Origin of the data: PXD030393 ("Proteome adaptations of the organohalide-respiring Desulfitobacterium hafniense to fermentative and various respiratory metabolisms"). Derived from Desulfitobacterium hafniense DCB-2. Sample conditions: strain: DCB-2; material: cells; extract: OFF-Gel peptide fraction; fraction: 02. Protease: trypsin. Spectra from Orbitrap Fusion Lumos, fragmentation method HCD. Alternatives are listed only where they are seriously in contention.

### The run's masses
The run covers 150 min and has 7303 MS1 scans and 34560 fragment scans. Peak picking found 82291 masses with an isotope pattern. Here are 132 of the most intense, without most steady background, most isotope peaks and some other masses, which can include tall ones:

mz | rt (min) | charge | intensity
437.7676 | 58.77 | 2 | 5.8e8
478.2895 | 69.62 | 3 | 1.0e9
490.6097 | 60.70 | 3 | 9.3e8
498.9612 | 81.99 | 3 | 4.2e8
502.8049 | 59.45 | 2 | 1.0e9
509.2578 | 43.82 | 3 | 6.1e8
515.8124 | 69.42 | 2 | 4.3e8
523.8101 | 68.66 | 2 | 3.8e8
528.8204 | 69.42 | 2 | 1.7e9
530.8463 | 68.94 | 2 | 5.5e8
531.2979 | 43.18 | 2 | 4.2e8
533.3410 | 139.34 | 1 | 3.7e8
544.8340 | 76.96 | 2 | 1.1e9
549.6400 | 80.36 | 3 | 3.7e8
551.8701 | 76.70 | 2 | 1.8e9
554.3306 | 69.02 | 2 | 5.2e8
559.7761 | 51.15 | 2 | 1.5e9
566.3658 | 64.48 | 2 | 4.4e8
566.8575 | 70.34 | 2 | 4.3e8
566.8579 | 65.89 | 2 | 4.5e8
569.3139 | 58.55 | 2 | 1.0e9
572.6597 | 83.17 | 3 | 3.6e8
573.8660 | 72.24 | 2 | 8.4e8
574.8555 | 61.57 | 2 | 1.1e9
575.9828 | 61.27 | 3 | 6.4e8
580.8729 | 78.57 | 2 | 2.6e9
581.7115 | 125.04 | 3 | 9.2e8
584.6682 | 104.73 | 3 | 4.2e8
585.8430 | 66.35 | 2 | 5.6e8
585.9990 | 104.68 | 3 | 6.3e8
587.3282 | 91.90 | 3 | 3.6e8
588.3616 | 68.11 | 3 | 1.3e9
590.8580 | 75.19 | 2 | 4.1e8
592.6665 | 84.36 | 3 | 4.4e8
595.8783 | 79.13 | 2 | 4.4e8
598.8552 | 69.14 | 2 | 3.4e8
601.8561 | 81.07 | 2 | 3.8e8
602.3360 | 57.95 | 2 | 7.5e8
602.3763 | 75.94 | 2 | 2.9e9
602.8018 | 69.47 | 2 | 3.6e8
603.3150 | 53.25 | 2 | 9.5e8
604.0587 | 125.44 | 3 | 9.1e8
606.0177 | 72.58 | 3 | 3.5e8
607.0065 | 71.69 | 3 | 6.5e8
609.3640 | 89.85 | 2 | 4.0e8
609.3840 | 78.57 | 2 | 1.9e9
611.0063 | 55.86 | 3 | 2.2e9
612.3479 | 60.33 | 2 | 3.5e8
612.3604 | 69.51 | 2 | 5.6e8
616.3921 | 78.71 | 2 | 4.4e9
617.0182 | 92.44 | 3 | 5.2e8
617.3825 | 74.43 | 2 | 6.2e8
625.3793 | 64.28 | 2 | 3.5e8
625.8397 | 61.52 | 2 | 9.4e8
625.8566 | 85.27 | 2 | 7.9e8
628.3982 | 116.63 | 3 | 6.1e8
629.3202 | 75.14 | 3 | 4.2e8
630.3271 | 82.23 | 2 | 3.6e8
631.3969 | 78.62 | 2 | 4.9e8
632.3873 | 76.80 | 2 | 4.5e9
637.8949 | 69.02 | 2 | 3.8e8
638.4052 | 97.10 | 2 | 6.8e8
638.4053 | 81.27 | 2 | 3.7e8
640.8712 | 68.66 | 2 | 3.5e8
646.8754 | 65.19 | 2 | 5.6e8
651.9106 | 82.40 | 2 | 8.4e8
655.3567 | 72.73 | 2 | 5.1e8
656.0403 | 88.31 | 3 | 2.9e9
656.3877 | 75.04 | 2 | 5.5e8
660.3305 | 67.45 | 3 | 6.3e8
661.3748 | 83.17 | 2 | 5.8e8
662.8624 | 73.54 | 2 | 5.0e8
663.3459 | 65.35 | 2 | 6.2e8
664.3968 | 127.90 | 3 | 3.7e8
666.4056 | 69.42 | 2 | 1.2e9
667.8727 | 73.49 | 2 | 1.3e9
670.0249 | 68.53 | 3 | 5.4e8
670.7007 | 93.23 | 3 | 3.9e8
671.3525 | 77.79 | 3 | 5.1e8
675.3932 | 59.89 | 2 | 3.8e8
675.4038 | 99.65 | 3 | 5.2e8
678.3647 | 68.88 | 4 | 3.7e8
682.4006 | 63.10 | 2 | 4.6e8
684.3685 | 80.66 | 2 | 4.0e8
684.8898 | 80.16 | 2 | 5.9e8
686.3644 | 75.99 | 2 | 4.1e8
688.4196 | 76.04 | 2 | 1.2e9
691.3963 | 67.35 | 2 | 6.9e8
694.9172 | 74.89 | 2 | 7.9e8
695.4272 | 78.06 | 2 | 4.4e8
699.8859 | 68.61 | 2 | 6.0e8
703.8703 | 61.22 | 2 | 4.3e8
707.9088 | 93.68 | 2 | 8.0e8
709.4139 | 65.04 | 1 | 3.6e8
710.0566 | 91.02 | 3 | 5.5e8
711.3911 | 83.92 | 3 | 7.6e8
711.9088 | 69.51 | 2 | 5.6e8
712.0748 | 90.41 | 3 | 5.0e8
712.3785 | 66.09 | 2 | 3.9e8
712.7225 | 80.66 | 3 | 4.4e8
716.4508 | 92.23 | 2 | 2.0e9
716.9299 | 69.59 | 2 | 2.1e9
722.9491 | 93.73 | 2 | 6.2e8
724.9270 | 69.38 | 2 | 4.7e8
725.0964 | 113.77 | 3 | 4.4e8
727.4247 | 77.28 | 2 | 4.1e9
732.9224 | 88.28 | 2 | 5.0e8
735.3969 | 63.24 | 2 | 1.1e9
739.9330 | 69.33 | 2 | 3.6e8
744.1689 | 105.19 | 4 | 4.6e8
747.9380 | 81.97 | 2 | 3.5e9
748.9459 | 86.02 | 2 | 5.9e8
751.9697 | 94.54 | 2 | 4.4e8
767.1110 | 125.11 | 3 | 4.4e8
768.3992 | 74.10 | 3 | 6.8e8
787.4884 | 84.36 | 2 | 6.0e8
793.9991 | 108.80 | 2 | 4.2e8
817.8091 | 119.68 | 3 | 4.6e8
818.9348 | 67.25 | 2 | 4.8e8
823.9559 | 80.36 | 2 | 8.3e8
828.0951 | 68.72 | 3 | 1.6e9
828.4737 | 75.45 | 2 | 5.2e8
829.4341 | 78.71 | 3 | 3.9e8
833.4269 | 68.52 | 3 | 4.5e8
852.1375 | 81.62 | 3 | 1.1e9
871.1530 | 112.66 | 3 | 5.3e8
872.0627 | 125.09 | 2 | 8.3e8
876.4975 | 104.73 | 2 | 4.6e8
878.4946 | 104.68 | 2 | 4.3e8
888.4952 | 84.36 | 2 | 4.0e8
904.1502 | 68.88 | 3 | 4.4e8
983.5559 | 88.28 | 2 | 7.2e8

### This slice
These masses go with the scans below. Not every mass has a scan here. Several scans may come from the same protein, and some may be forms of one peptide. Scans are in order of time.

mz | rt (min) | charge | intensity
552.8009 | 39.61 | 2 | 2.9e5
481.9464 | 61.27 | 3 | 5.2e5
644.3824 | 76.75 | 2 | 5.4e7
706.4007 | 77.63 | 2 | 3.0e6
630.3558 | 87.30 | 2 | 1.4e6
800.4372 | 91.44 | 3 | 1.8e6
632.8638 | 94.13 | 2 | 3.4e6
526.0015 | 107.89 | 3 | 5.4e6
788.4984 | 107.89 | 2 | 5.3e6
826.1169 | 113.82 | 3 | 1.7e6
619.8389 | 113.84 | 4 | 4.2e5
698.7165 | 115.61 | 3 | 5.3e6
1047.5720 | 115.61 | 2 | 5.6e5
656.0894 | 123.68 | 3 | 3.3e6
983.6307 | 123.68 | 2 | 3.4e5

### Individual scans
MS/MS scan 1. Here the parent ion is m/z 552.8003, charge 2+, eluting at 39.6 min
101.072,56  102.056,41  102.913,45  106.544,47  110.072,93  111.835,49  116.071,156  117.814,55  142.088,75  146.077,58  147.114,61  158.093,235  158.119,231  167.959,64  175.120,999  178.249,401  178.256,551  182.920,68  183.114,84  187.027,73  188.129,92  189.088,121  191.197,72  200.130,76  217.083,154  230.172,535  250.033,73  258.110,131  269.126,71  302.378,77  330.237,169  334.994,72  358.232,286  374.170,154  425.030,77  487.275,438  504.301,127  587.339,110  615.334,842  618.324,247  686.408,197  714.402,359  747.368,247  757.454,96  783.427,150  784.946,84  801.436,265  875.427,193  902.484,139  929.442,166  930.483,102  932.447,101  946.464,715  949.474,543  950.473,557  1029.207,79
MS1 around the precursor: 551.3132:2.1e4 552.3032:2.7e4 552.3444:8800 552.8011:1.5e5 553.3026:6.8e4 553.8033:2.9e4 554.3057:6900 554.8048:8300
Peptide: [+229.1629]-QEQVSER, probable, 90%
Marked peaks:
- 101.072: Imm-Q
- 102.056: Imm-E
- 158.093: y1-17
- 175.120: y1
- 189.088: SE-28 internal
- 217.083: SE internal
- 230.172: intact tag
- 258.110: EQ internal
- 330.237: a1
- 358.232: b1
- 374.170: y3-17
- 487.275: b2
- 587.339: a3
- 615.334: b3
- 618.324: y5
- 686.408: a4
- 714.402: b4
- 747.368: y6
- 783.427: b5-18
- 801.436: b5
- 902.484: a6
- 930.483: b6

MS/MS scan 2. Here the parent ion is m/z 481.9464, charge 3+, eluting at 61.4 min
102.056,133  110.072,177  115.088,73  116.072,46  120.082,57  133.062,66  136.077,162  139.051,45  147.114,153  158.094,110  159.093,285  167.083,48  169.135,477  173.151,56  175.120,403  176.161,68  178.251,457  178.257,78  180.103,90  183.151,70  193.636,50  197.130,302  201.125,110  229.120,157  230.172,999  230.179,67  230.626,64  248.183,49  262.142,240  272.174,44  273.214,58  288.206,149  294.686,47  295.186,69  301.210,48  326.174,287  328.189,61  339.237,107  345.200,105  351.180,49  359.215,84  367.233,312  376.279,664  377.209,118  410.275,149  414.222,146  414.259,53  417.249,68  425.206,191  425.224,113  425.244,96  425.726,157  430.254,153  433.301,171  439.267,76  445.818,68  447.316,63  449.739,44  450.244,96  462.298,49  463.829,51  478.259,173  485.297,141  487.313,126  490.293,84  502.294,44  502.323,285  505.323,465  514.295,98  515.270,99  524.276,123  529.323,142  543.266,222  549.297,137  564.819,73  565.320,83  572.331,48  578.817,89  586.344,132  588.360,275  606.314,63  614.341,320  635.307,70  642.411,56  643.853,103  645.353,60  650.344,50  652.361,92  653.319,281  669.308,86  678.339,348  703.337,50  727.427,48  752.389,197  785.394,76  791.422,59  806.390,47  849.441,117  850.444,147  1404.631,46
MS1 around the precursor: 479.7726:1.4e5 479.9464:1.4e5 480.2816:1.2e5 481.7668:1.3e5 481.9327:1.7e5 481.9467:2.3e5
Peptide: [+229.1629]-EAVLNRDEIR, probable, 90%
Marked peaks:
- 102.056: Imm-E
- 158.094: y1-17
- 175.120: y1
- 230.172: intact tag
- 288.206: y2
- 359.215: b1
- 417.249: y3
- 430.254: b2
- 514.295: b7^2
- 529.323: b3
- 578.817: b8^2
- 642.411: b4
- 785.394: y6-17

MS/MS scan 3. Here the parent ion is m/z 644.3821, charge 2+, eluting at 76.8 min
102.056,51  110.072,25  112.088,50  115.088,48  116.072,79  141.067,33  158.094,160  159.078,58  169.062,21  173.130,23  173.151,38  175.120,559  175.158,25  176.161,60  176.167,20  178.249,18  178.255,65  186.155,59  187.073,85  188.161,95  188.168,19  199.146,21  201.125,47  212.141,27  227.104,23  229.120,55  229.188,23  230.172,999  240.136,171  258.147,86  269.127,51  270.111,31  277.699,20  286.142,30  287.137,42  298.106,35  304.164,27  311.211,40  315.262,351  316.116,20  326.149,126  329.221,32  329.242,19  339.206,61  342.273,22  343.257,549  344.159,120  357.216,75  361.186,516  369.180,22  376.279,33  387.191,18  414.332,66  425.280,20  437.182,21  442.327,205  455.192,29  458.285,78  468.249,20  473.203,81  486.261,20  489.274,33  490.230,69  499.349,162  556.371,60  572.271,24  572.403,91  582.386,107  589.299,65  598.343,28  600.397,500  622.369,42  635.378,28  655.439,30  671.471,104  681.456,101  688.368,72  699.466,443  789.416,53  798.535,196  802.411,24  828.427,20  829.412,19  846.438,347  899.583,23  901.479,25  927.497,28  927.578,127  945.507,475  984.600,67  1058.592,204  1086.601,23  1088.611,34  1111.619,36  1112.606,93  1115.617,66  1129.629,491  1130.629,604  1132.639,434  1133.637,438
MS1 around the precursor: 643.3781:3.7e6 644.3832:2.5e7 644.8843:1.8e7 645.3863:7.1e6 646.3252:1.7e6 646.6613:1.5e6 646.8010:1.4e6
Peptide: [+229.1629]-LVGTVVEGER, secure, 99%
Marked peaks:
- 102.056: Imm-E
- 112.088: Imm-R-17
- 141.067: GT-18 internal
- 158.094: y1-17
- 159.078: GT internal
- 169.062: EG-18 internal
- 173.130: TV-28 internal
- 175.120: y1
- 187.073: EG internal
- 199.146: VV internal
- 201.125: TV internal
- 229.120: VE internal
- 230.172: intact tag
- 240.136: VGT-18 internal
- 258.147: VGT internal
- 286.142: VEG internal
- 287.137: y2-17
- 298.106: EGE-18 internal
- 304.164: y2
- 315.262: a1
- 316.116: EGE internal
- 343.257: b1
- 344.159: y3-17
- 357.216: VGTV internal
- 361.186: y3
- 414.332: a2
- 442.327: b2
- 473.203: y4-17
- 490.230: y4
- 499.349: b3
- 572.271: y5-17
- 572.403: a4
- 582.386: b4-18
- 589.299: y5
- 600.397: b4
- 635.378: precursor-18^2
- 671.471: a5
- 681.456: b5-18
- 688.368: y6
- 699.466: b5
- 789.416: y7
- 798.535: b6
- 828.427: y8-18
- 829.412: y8-17
- 846.438: y8
- 899.583: a7
- 927.497: y9-18
- 927.578: b7
- 945.507: y9
- 984.600: b8

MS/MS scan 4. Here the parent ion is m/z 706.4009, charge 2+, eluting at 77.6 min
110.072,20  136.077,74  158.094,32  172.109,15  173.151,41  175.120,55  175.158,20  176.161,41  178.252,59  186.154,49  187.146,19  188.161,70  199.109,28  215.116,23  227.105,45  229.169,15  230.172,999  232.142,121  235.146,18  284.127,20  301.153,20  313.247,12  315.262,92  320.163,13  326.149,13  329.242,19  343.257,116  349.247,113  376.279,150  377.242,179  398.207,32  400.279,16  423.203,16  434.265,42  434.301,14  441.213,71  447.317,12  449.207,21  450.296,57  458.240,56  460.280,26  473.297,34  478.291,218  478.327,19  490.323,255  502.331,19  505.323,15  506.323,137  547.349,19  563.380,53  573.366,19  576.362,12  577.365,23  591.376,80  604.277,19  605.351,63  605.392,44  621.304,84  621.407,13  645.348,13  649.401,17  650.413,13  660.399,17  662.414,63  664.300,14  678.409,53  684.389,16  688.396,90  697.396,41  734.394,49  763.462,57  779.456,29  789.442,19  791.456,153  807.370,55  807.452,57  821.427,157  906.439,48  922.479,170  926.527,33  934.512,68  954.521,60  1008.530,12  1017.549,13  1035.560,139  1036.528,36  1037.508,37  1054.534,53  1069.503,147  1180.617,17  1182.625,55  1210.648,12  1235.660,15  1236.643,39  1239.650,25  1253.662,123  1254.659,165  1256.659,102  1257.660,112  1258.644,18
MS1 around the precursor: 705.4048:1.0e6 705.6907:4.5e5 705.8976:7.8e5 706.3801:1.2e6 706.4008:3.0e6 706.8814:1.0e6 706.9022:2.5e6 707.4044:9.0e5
Peptide: [+229.1629]-FTISEDNK[+229.1629], secure, 99%
Marked peaks:
- 230.172: intact tag
- 349.247: a1
- 376.279: y1
- 377.242: b1
- 450.296: a2
- 460.280: b2-18
- 473.297: y2-17
- 478.291: b2
- 490.323: y2
- 563.380: a3
- 573.366: b3-18
- 591.376: b3
- 605.351: y3
- 650.413: a4
- 660.399: b4-18
- 678.409: b4
- 697.396: precursor-18^2
- 734.394: y4
- 779.456: a5
- 789.442: b5-18
- 807.452: b5
- 821.427: y5
- 922.479: b6
- 934.512: y6
- 1008.530: a7
- 1017.549: y7-18
- 1035.560: y7
- 1036.528: b7
Probable second peptide in the scan: [+229.1629]-IYVGEYPEGR, 2+, precursor 706.38. Ions: y1 175.120, y2 232.142, y4 458.240, b2 506.323, b3 605.392, y5 621.304, b4 662.414, b5 791.456, y7 807.370, y8 906.439, b6 954.521, y9 1069.503, b8 1180.617

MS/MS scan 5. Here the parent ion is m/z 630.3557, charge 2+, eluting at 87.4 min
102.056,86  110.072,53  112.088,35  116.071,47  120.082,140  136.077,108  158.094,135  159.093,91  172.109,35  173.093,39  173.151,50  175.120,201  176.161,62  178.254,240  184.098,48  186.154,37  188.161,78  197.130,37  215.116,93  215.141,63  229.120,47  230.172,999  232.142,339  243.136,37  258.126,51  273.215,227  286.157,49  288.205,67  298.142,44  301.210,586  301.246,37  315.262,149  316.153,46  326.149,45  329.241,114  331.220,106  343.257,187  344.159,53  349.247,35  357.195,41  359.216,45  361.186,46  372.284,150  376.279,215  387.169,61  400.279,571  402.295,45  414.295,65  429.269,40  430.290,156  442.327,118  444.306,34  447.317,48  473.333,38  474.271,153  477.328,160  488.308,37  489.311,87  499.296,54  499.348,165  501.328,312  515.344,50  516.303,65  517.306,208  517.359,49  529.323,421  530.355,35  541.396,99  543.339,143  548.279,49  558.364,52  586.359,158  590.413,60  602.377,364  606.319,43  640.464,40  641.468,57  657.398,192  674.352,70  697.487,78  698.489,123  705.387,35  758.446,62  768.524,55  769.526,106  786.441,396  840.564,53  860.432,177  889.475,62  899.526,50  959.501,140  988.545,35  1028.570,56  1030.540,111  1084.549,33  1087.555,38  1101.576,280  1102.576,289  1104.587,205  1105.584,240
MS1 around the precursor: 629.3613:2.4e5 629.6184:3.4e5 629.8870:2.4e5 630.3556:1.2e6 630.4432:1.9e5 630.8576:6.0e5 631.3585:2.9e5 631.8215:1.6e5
Peptide: [+229.1629]-AVWAEIEGR, secure, 99%
Marked peaks:
- 102.056: Imm-E
- 112.088: Imm-R-17
- 158.094: y1-17
- 159.093: Imm-W
- 175.120: y1
- 215.116: y2-17
- 230.172: intact tag
- 232.142: y2
- 273.215: a1
- 301.210: b1
- 344.159: y3-17
- 357.195: VWA internal
- 361.186: y3
- 372.284: a2
- 387.169: WAE internal
- 400.279: b2
- 474.271: y4
- 558.364: a3
- 586.359: b3
- 657.398: b4
- 674.352: y6
- 758.446: a5
- 786.441: b5
- 860.432: y7
- 899.526: b6
- 959.501: y8
- 1028.570: b7

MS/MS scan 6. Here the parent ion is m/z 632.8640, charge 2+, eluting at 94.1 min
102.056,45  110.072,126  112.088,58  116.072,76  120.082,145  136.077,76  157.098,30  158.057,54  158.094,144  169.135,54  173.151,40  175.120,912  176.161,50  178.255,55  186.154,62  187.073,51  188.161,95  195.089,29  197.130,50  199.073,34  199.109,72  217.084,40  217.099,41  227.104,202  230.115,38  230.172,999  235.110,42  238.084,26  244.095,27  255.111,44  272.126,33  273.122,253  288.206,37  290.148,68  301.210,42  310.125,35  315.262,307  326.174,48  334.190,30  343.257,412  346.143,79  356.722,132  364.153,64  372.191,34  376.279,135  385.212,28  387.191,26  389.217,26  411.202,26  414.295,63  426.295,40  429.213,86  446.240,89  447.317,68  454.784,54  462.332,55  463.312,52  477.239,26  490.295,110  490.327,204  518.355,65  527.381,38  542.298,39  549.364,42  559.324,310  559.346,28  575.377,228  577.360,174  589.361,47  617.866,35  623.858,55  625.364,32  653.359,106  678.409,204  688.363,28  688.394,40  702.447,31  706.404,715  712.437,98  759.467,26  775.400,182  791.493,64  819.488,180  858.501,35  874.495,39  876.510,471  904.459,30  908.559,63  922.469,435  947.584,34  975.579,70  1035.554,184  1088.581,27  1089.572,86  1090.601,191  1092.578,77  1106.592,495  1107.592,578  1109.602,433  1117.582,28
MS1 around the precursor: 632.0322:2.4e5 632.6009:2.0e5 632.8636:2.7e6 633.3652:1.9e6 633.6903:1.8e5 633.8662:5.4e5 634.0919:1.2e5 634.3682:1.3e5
Peptide: [+229.1629]-LFSEIGVDR, secure, 99%
Marked peaks:
- 102.056: Imm-E
- 112.088: Imm-R-17
- 120.082: Imm-F
- 157.098: GV internal
- 158.094: y1-17
- 175.120: y1
- 199.073: SE-18 internal
- 217.084: SE internal
- 217.099: FS-18 internal
- 230.172: intact tag
- 235.110: FS internal
- 272.126: GVD internal
- 273.122: y2-17
- 290.148: y2
- 315.262: a1
- 343.257: b1
- 346.143: FSE-18 internal
- 364.153: FSE internal
- 372.191: y3-17
- 385.212: IGVD internal
- 387.191: SEIG internal
- 389.217: y3
- 429.213: y4-17
- 446.240: y4
- 462.332: a2
- 477.239: FSEI internal
- 490.327: b2
- 542.298: y5-17
- 549.364: a3
- 559.324: y5
- 559.346: b3-18
- 577.360: b3
- 623.858: precursor-18^2
- 678.409: a4
- 688.363: y6
- 688.394: b4-18
- 706.404: b4
- 775.400: y7
- 791.493: a5
- 819.488: b5
- 858.501: b6-18
- 876.510: b6
- 904.459: y8-18
- 922.469: y8
- 947.584: a7
- 975.579: b7
- 1090.601: b8

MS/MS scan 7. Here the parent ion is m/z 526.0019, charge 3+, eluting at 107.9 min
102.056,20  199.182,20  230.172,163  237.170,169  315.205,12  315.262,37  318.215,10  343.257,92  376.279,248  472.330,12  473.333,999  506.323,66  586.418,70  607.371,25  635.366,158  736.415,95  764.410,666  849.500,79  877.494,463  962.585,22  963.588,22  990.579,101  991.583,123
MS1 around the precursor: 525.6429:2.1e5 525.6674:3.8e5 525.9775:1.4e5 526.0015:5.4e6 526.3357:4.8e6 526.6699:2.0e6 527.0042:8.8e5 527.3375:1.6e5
Peptide: [+229.1629]-IYEELIIPK[+229.1629], secure, 99%
Marked peaks:
- 102.056: Imm-E
- 230.172: intact tag
- 237.170: y2^2
- 315.262: a1
- 343.257: b1
- 376.279: y1
- 473.333: y2
- 506.323: b2
- 586.418: y3
- 607.371: a3
- 635.366: b3
- 736.415: a4
- 764.410: b4
- 849.500: a5
- 877.494: b5
- 962.585: a6
- 963.588: a6 13C
- 990.579: b6
- 991.583: b6 13C

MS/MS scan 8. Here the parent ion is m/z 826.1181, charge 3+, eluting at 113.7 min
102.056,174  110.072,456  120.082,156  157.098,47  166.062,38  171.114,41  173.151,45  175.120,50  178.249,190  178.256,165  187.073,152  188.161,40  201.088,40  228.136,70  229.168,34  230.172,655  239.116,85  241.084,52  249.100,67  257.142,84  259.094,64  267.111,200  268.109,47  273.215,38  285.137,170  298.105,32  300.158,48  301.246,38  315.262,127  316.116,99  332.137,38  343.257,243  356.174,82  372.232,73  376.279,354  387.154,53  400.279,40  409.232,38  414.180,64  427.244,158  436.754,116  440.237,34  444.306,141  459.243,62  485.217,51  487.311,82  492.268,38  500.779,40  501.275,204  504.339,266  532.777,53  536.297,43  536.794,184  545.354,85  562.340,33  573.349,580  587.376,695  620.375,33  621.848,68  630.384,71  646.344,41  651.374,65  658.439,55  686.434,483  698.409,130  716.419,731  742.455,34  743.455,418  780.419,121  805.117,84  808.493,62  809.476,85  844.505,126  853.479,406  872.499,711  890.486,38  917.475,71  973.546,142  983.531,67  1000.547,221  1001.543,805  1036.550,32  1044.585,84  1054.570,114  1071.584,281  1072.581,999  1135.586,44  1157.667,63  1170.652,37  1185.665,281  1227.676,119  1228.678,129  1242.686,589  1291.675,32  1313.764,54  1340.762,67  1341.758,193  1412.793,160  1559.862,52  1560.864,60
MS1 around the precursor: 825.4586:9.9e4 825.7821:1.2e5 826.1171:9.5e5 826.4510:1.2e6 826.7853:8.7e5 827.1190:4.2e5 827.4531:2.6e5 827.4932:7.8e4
Peptide: [+229.1629]-LTELGEEALGVAFHEM[+15.9949]QK[+229.1629], secure, 99%
Marked peaks:
- 102.056: Imm-E
- 110.072: Imm-H
- 120.082: Imm-F
- 157.098: GV internal
- 171.114: LG internal
- 187.073: GE internal
- 201.088: EA internal
- 228.136: GVA internal
- 230.172: intact tag
- 239.116: HE-28 internal
- 241.084: EE-18 internal
- 249.100: HE-18 internal
- 257.142: FH-28 internal
- 259.094: EE internal
- 267.111: HE internal
- 285.137: FH internal
- 298.105: GEE-18 internal
- 300.158: ELG internal
- 315.262: a1
- 316.116: GEE internal
- 343.257: b1
- 356.174: AFH internal
- 376.279: y1
- 387.154: GEEA internal
- 414.180: FHE internal
- 427.244: y5-64^2
- 444.306: b2
- 459.243: y5^2
- 485.217: AFHE internal
- 487.311: y2-17
- 500.779: y6-64^2
- 504.339: y2
- 532.777: y6^2
- 545.354: a3
- 573.349: b3
- 587.376: y3-64
- 646.344: y9^2
- 651.374: y3
- 658.439: a4
- 686.434: b4
- 716.419: y4-64
- 743.455: b5
- 780.419: y4
- 844.505: a6
- 853.479: y5-64
- 872.499: b6
- 917.475: y5
- 973.546: a7
- 983.531: b7-18
- 1000.547: y6-64
- 1001.543: b7
- 1044.585: a8
- 1054.570: b8-18
- 1071.584: y7-64
- 1072.581: b8
- 1135.586: y7
- 1157.667: a9
- 1170.652: y8-64
- 1185.665: b9
- 1227.676: y9-64
- 1228.678: y9-64 13C
- 1242.686: b10
- 1291.675: y9
- 1313.764: a11
- 1340.762: y10-64
- 1341.758: b11
- 1412.793: b12
- 1559.862: b13
- 1560.864: b13 13C

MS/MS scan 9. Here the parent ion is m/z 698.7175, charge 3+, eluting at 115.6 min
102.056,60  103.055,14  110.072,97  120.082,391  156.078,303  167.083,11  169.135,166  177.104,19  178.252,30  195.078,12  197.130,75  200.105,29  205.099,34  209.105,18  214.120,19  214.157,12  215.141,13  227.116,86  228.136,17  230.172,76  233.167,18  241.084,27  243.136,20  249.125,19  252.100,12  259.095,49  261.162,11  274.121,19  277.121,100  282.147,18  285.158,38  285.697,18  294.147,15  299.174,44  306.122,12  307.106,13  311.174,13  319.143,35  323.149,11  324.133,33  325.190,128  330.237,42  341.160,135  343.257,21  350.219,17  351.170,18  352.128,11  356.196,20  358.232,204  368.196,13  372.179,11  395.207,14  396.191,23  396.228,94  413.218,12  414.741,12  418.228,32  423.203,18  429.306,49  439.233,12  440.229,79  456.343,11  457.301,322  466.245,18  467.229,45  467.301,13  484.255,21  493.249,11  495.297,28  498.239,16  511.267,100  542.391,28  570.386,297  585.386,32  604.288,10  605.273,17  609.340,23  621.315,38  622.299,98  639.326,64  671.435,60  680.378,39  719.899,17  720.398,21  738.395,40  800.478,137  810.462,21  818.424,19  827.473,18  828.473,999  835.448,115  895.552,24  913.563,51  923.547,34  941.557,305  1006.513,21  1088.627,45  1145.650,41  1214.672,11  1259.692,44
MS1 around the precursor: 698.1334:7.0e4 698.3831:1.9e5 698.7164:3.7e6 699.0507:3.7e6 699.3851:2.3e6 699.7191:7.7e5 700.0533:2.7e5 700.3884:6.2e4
Peptide: [+229.1629]-QVLEEIFGNPVQAVNAH, secure, 99%
Marked peaks:
- 102.056: Imm-E
- 110.072: Imm-H
- 120.082: Imm-F
- 156.078: y1
- 169.135: PV-28 internal
- 177.104: FG-28 internal
- 197.130: PV internal
- 200.105: QA internal
- 205.099: FG internal
- 209.105: y2-18
- 214.120: VN internal
- 215.141: LE-28 internal
- 227.116: y2
- 228.136: VQ internal
- 230.172: intact tag
- 233.167: IF-28 internal
- 241.084: EE-18 internal
- 243.136: LE internal
- 259.095: EE internal
- 261.162: IF internal
- 285.158: AVN internal
- 299.174: VQA internal
- 311.174: NPV internal
- 319.143: FGN internal
- 323.149: y3-18
- 324.133: y3-17
- 325.190: PVQ internal
- 330.237: a1
- 341.160: y3
- 356.196: AVNA internal
- 358.232: b1
- 368.196: GNPV internal
- 372.179: LEE internal
- 396.228: PVQA internal
- 413.218: QAVN internal
- 418.228: y8^2
- 423.203: y4-17
- 429.306: a2
- 439.233: NPVQ internal
- 440.229: y4
- 457.301: b2
- 495.297: PVQAV internal
- 511.267: y5
- 542.391: a3
- 570.386: b3
- 609.340: PVQAVN internal
- 622.299: y6-17
- 639.326: y6
- 738.395: y7
- 800.478: a5
- 810.462: b5-18
- 818.424: y8-17
- 828.473: b5
- 835.448: y8
- 913.563: a6
- 923.547: b6-18
- 941.557: b6
- 1006.513: y10
- 1088.627: b7
- 1145.650: b8
- 1259.692: b9

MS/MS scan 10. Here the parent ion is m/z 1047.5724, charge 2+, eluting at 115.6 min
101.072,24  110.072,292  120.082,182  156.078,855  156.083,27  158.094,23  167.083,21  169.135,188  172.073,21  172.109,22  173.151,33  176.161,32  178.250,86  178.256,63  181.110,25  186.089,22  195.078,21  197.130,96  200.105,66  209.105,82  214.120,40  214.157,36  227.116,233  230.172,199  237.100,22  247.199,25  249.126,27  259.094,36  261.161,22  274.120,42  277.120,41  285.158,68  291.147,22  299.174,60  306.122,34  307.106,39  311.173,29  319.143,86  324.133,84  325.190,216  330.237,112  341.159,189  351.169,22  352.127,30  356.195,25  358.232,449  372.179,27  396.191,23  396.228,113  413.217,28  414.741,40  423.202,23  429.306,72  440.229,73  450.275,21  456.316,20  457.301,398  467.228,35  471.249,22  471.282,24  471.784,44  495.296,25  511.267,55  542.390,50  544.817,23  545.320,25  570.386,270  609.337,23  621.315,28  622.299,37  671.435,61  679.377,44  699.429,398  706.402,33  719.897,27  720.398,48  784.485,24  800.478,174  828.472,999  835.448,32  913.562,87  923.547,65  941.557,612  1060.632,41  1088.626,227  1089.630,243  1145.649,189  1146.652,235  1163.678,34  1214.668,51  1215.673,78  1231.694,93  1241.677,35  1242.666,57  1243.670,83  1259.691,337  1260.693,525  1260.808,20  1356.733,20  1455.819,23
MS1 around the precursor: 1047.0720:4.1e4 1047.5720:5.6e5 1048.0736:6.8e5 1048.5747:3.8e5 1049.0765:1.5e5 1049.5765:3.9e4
Same neutral mass as scan 9, at another charge and at about the same time. The peaks in common include scan 9's b8, b9, y1, y2, y3, y4, y5 and y8.
Peptide: [+229.1629]-QVLEEIFGNPVQAVNAH, secure, 99%
Marked peaks:
- 101.072: Imm-Q
- 110.072: Imm-H
- 120.082: Imm-F
- 156.078: y1
- 158.094: NA-28 internal
- 169.135: PV-28 internal
- 172.073: GN internal
- 172.109: QA-28 internal
- 186.089: NA internal
- 197.130: PV internal
- 200.105: QA internal
- 209.105: y2-18
- 214.120: VN internal
- 227.116: y2
- 230.172: intact tag
- 259.094: EE internal
- 261.161: IF internal
- 285.158: AVN internal
- 299.174: VQA internal
- 311.173: NPV internal
- 319.143: FGN internal
- 324.133: y3-17
- 325.190: PVQ internal
- 330.237: a1
- 341.159: y3
- 356.195: AVNA internal
- 358.232: b1
- 372.179: LEE internal
- 396.228: PVQA internal
- 413.217: QAVN internal
- 423.202: y4-17
- 429.306: a2
- 440.229: y4
- 457.301: b2
- 471.249: VLEE internal
- 495.296: PVQAV internal
- 511.267: y5
- 542.390: a3
- 570.386: b3
- 609.337: PVQAVN internal
- 622.299: y6-17
- 671.435: a4
- 699.429: b4
- 800.478: a5
- 828.472: b5
- 835.448: y8
- 913.562: a6
- 923.547: b6-18
- 941.557: b6
- 1060.632: a7
- 1088.626: b7
- 1089.630: b7 13C
- 1145.649: b8
- 1146.652: b8 13C
- 1231.694: a9
- 1241.677: b9-18
- 1242.666: b9-17
- 1243.670: b9-17 13C
- 1259.691: b9
- 1455.819: b11

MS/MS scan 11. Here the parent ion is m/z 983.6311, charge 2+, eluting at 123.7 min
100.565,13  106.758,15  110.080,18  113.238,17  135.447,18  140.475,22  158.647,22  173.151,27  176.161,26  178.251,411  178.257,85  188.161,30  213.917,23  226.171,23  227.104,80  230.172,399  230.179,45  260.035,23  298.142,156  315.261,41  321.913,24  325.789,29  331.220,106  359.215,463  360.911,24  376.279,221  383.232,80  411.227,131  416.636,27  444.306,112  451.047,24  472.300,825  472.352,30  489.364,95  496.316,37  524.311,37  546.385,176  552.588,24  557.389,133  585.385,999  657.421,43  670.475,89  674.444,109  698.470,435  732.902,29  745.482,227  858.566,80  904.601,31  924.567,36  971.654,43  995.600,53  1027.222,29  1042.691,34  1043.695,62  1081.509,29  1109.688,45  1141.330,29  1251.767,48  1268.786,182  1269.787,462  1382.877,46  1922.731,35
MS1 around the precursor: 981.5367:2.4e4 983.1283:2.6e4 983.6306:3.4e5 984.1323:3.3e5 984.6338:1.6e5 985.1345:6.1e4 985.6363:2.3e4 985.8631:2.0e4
Peptide: [+229.1629]-ELLIPEALIAQGLK[+229.1629], secure, 99%
Marked peaks:
- 227.104: PE internal
- 230.172: intact tag
- 298.142: PEA internal
- 331.220: a1
- 359.215: b1
- 376.279: y1
- 411.227: IPEA internal
- 444.306: a2
- 472.300: b2
- 489.364: y2
- 524.311: PEALI internal
- 546.385: y3
- 557.389: a3
- 585.385: b3
- 657.421: y4-17
- 670.475: a4
- 674.444: y4
- 698.470: b4
- 745.482: y5
- 858.566: y6
- 924.567: b6
- 971.654: y7
- 995.600: b7
- 1042.691: y8
- 1251.767: y10-17
- 1268.786: y10

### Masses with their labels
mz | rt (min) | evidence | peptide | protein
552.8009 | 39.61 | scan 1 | [+229.1629]-QEQVSER | Pyruvate formate-lyase (B8G188)
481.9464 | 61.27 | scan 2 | [+229.1629]-EAVLNRDEIR | GCN5-related N-acetyltransferase (B8FTH8)
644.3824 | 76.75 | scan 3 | [+229.1629]-LVGTVVEGER | ribF
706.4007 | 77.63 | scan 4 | [+229.1629]-FTISEDNK[+229.1629] | Pyruvate formate-lyase (B8G188)
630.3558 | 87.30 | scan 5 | [+229.1629]-AVWAEIEGR | ribF
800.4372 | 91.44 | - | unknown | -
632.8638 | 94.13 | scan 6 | [+229.1629]-LFSEIGVDR | ribF
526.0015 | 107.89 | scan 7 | [+229.1629]-IYEELIIPK[+229.1629] | ribF
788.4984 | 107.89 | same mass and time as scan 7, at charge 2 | [+229.1629]-IYEELIIPK[+229.1629] | ribF
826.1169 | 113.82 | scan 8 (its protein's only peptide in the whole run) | [+229.1629]-LTELGEEALGVAFHEM[+15.9949]QK[+229.1629] | Transcriptional regulator, MarR family (B8FRD9) (rests on one peptide)
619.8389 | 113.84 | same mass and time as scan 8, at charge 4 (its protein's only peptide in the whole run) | [+229.1629]-LTELGEEALGVAFHEM[+15.9949]QK[+229.1629] | Transcriptional regulator, MarR family (B8FRD9) (rests on one peptide)
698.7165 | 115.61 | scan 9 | [+229.1629]-QVLEEIFGNPVQAVNAH | ribF
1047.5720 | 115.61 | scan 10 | [+229.1629]-QVLEEIFGNPVQAVNAH | ribF
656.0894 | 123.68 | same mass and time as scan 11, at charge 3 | [+229.1629]-ELLIPEALIAQGLK[+229.1629] | GCN5-related N-acetyltransferase (B8FTH8)
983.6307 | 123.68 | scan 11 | [+229.1629]-ELLIPEALIAQGLK[+229.1629] | GCN5-related N-acetyltransferase (B8FTH8)

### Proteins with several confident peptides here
- Scans 1 and 4: 2 peptides of Pyruvate formate-lyase (Dhaf_1246, B8G188). These scans cover residues 14-20 and 117-124 of its 796 residues.
- Scans 2 and 11: 2 peptides of GCN5-related N-acetyltransferase (Dhaf_2383, B8FTH8). These scans cover residues 138-147 and 227-240 of its 302 residues.
- Scans 3, 5, 6, 7, 9 and 10: 5 peptides of Riboflavin biosynthesis protein (ribF, Q24UJ0). These scans cover residues 78-86, 187-196, 210-218, 223-231 and 302-318 of its 318 residues.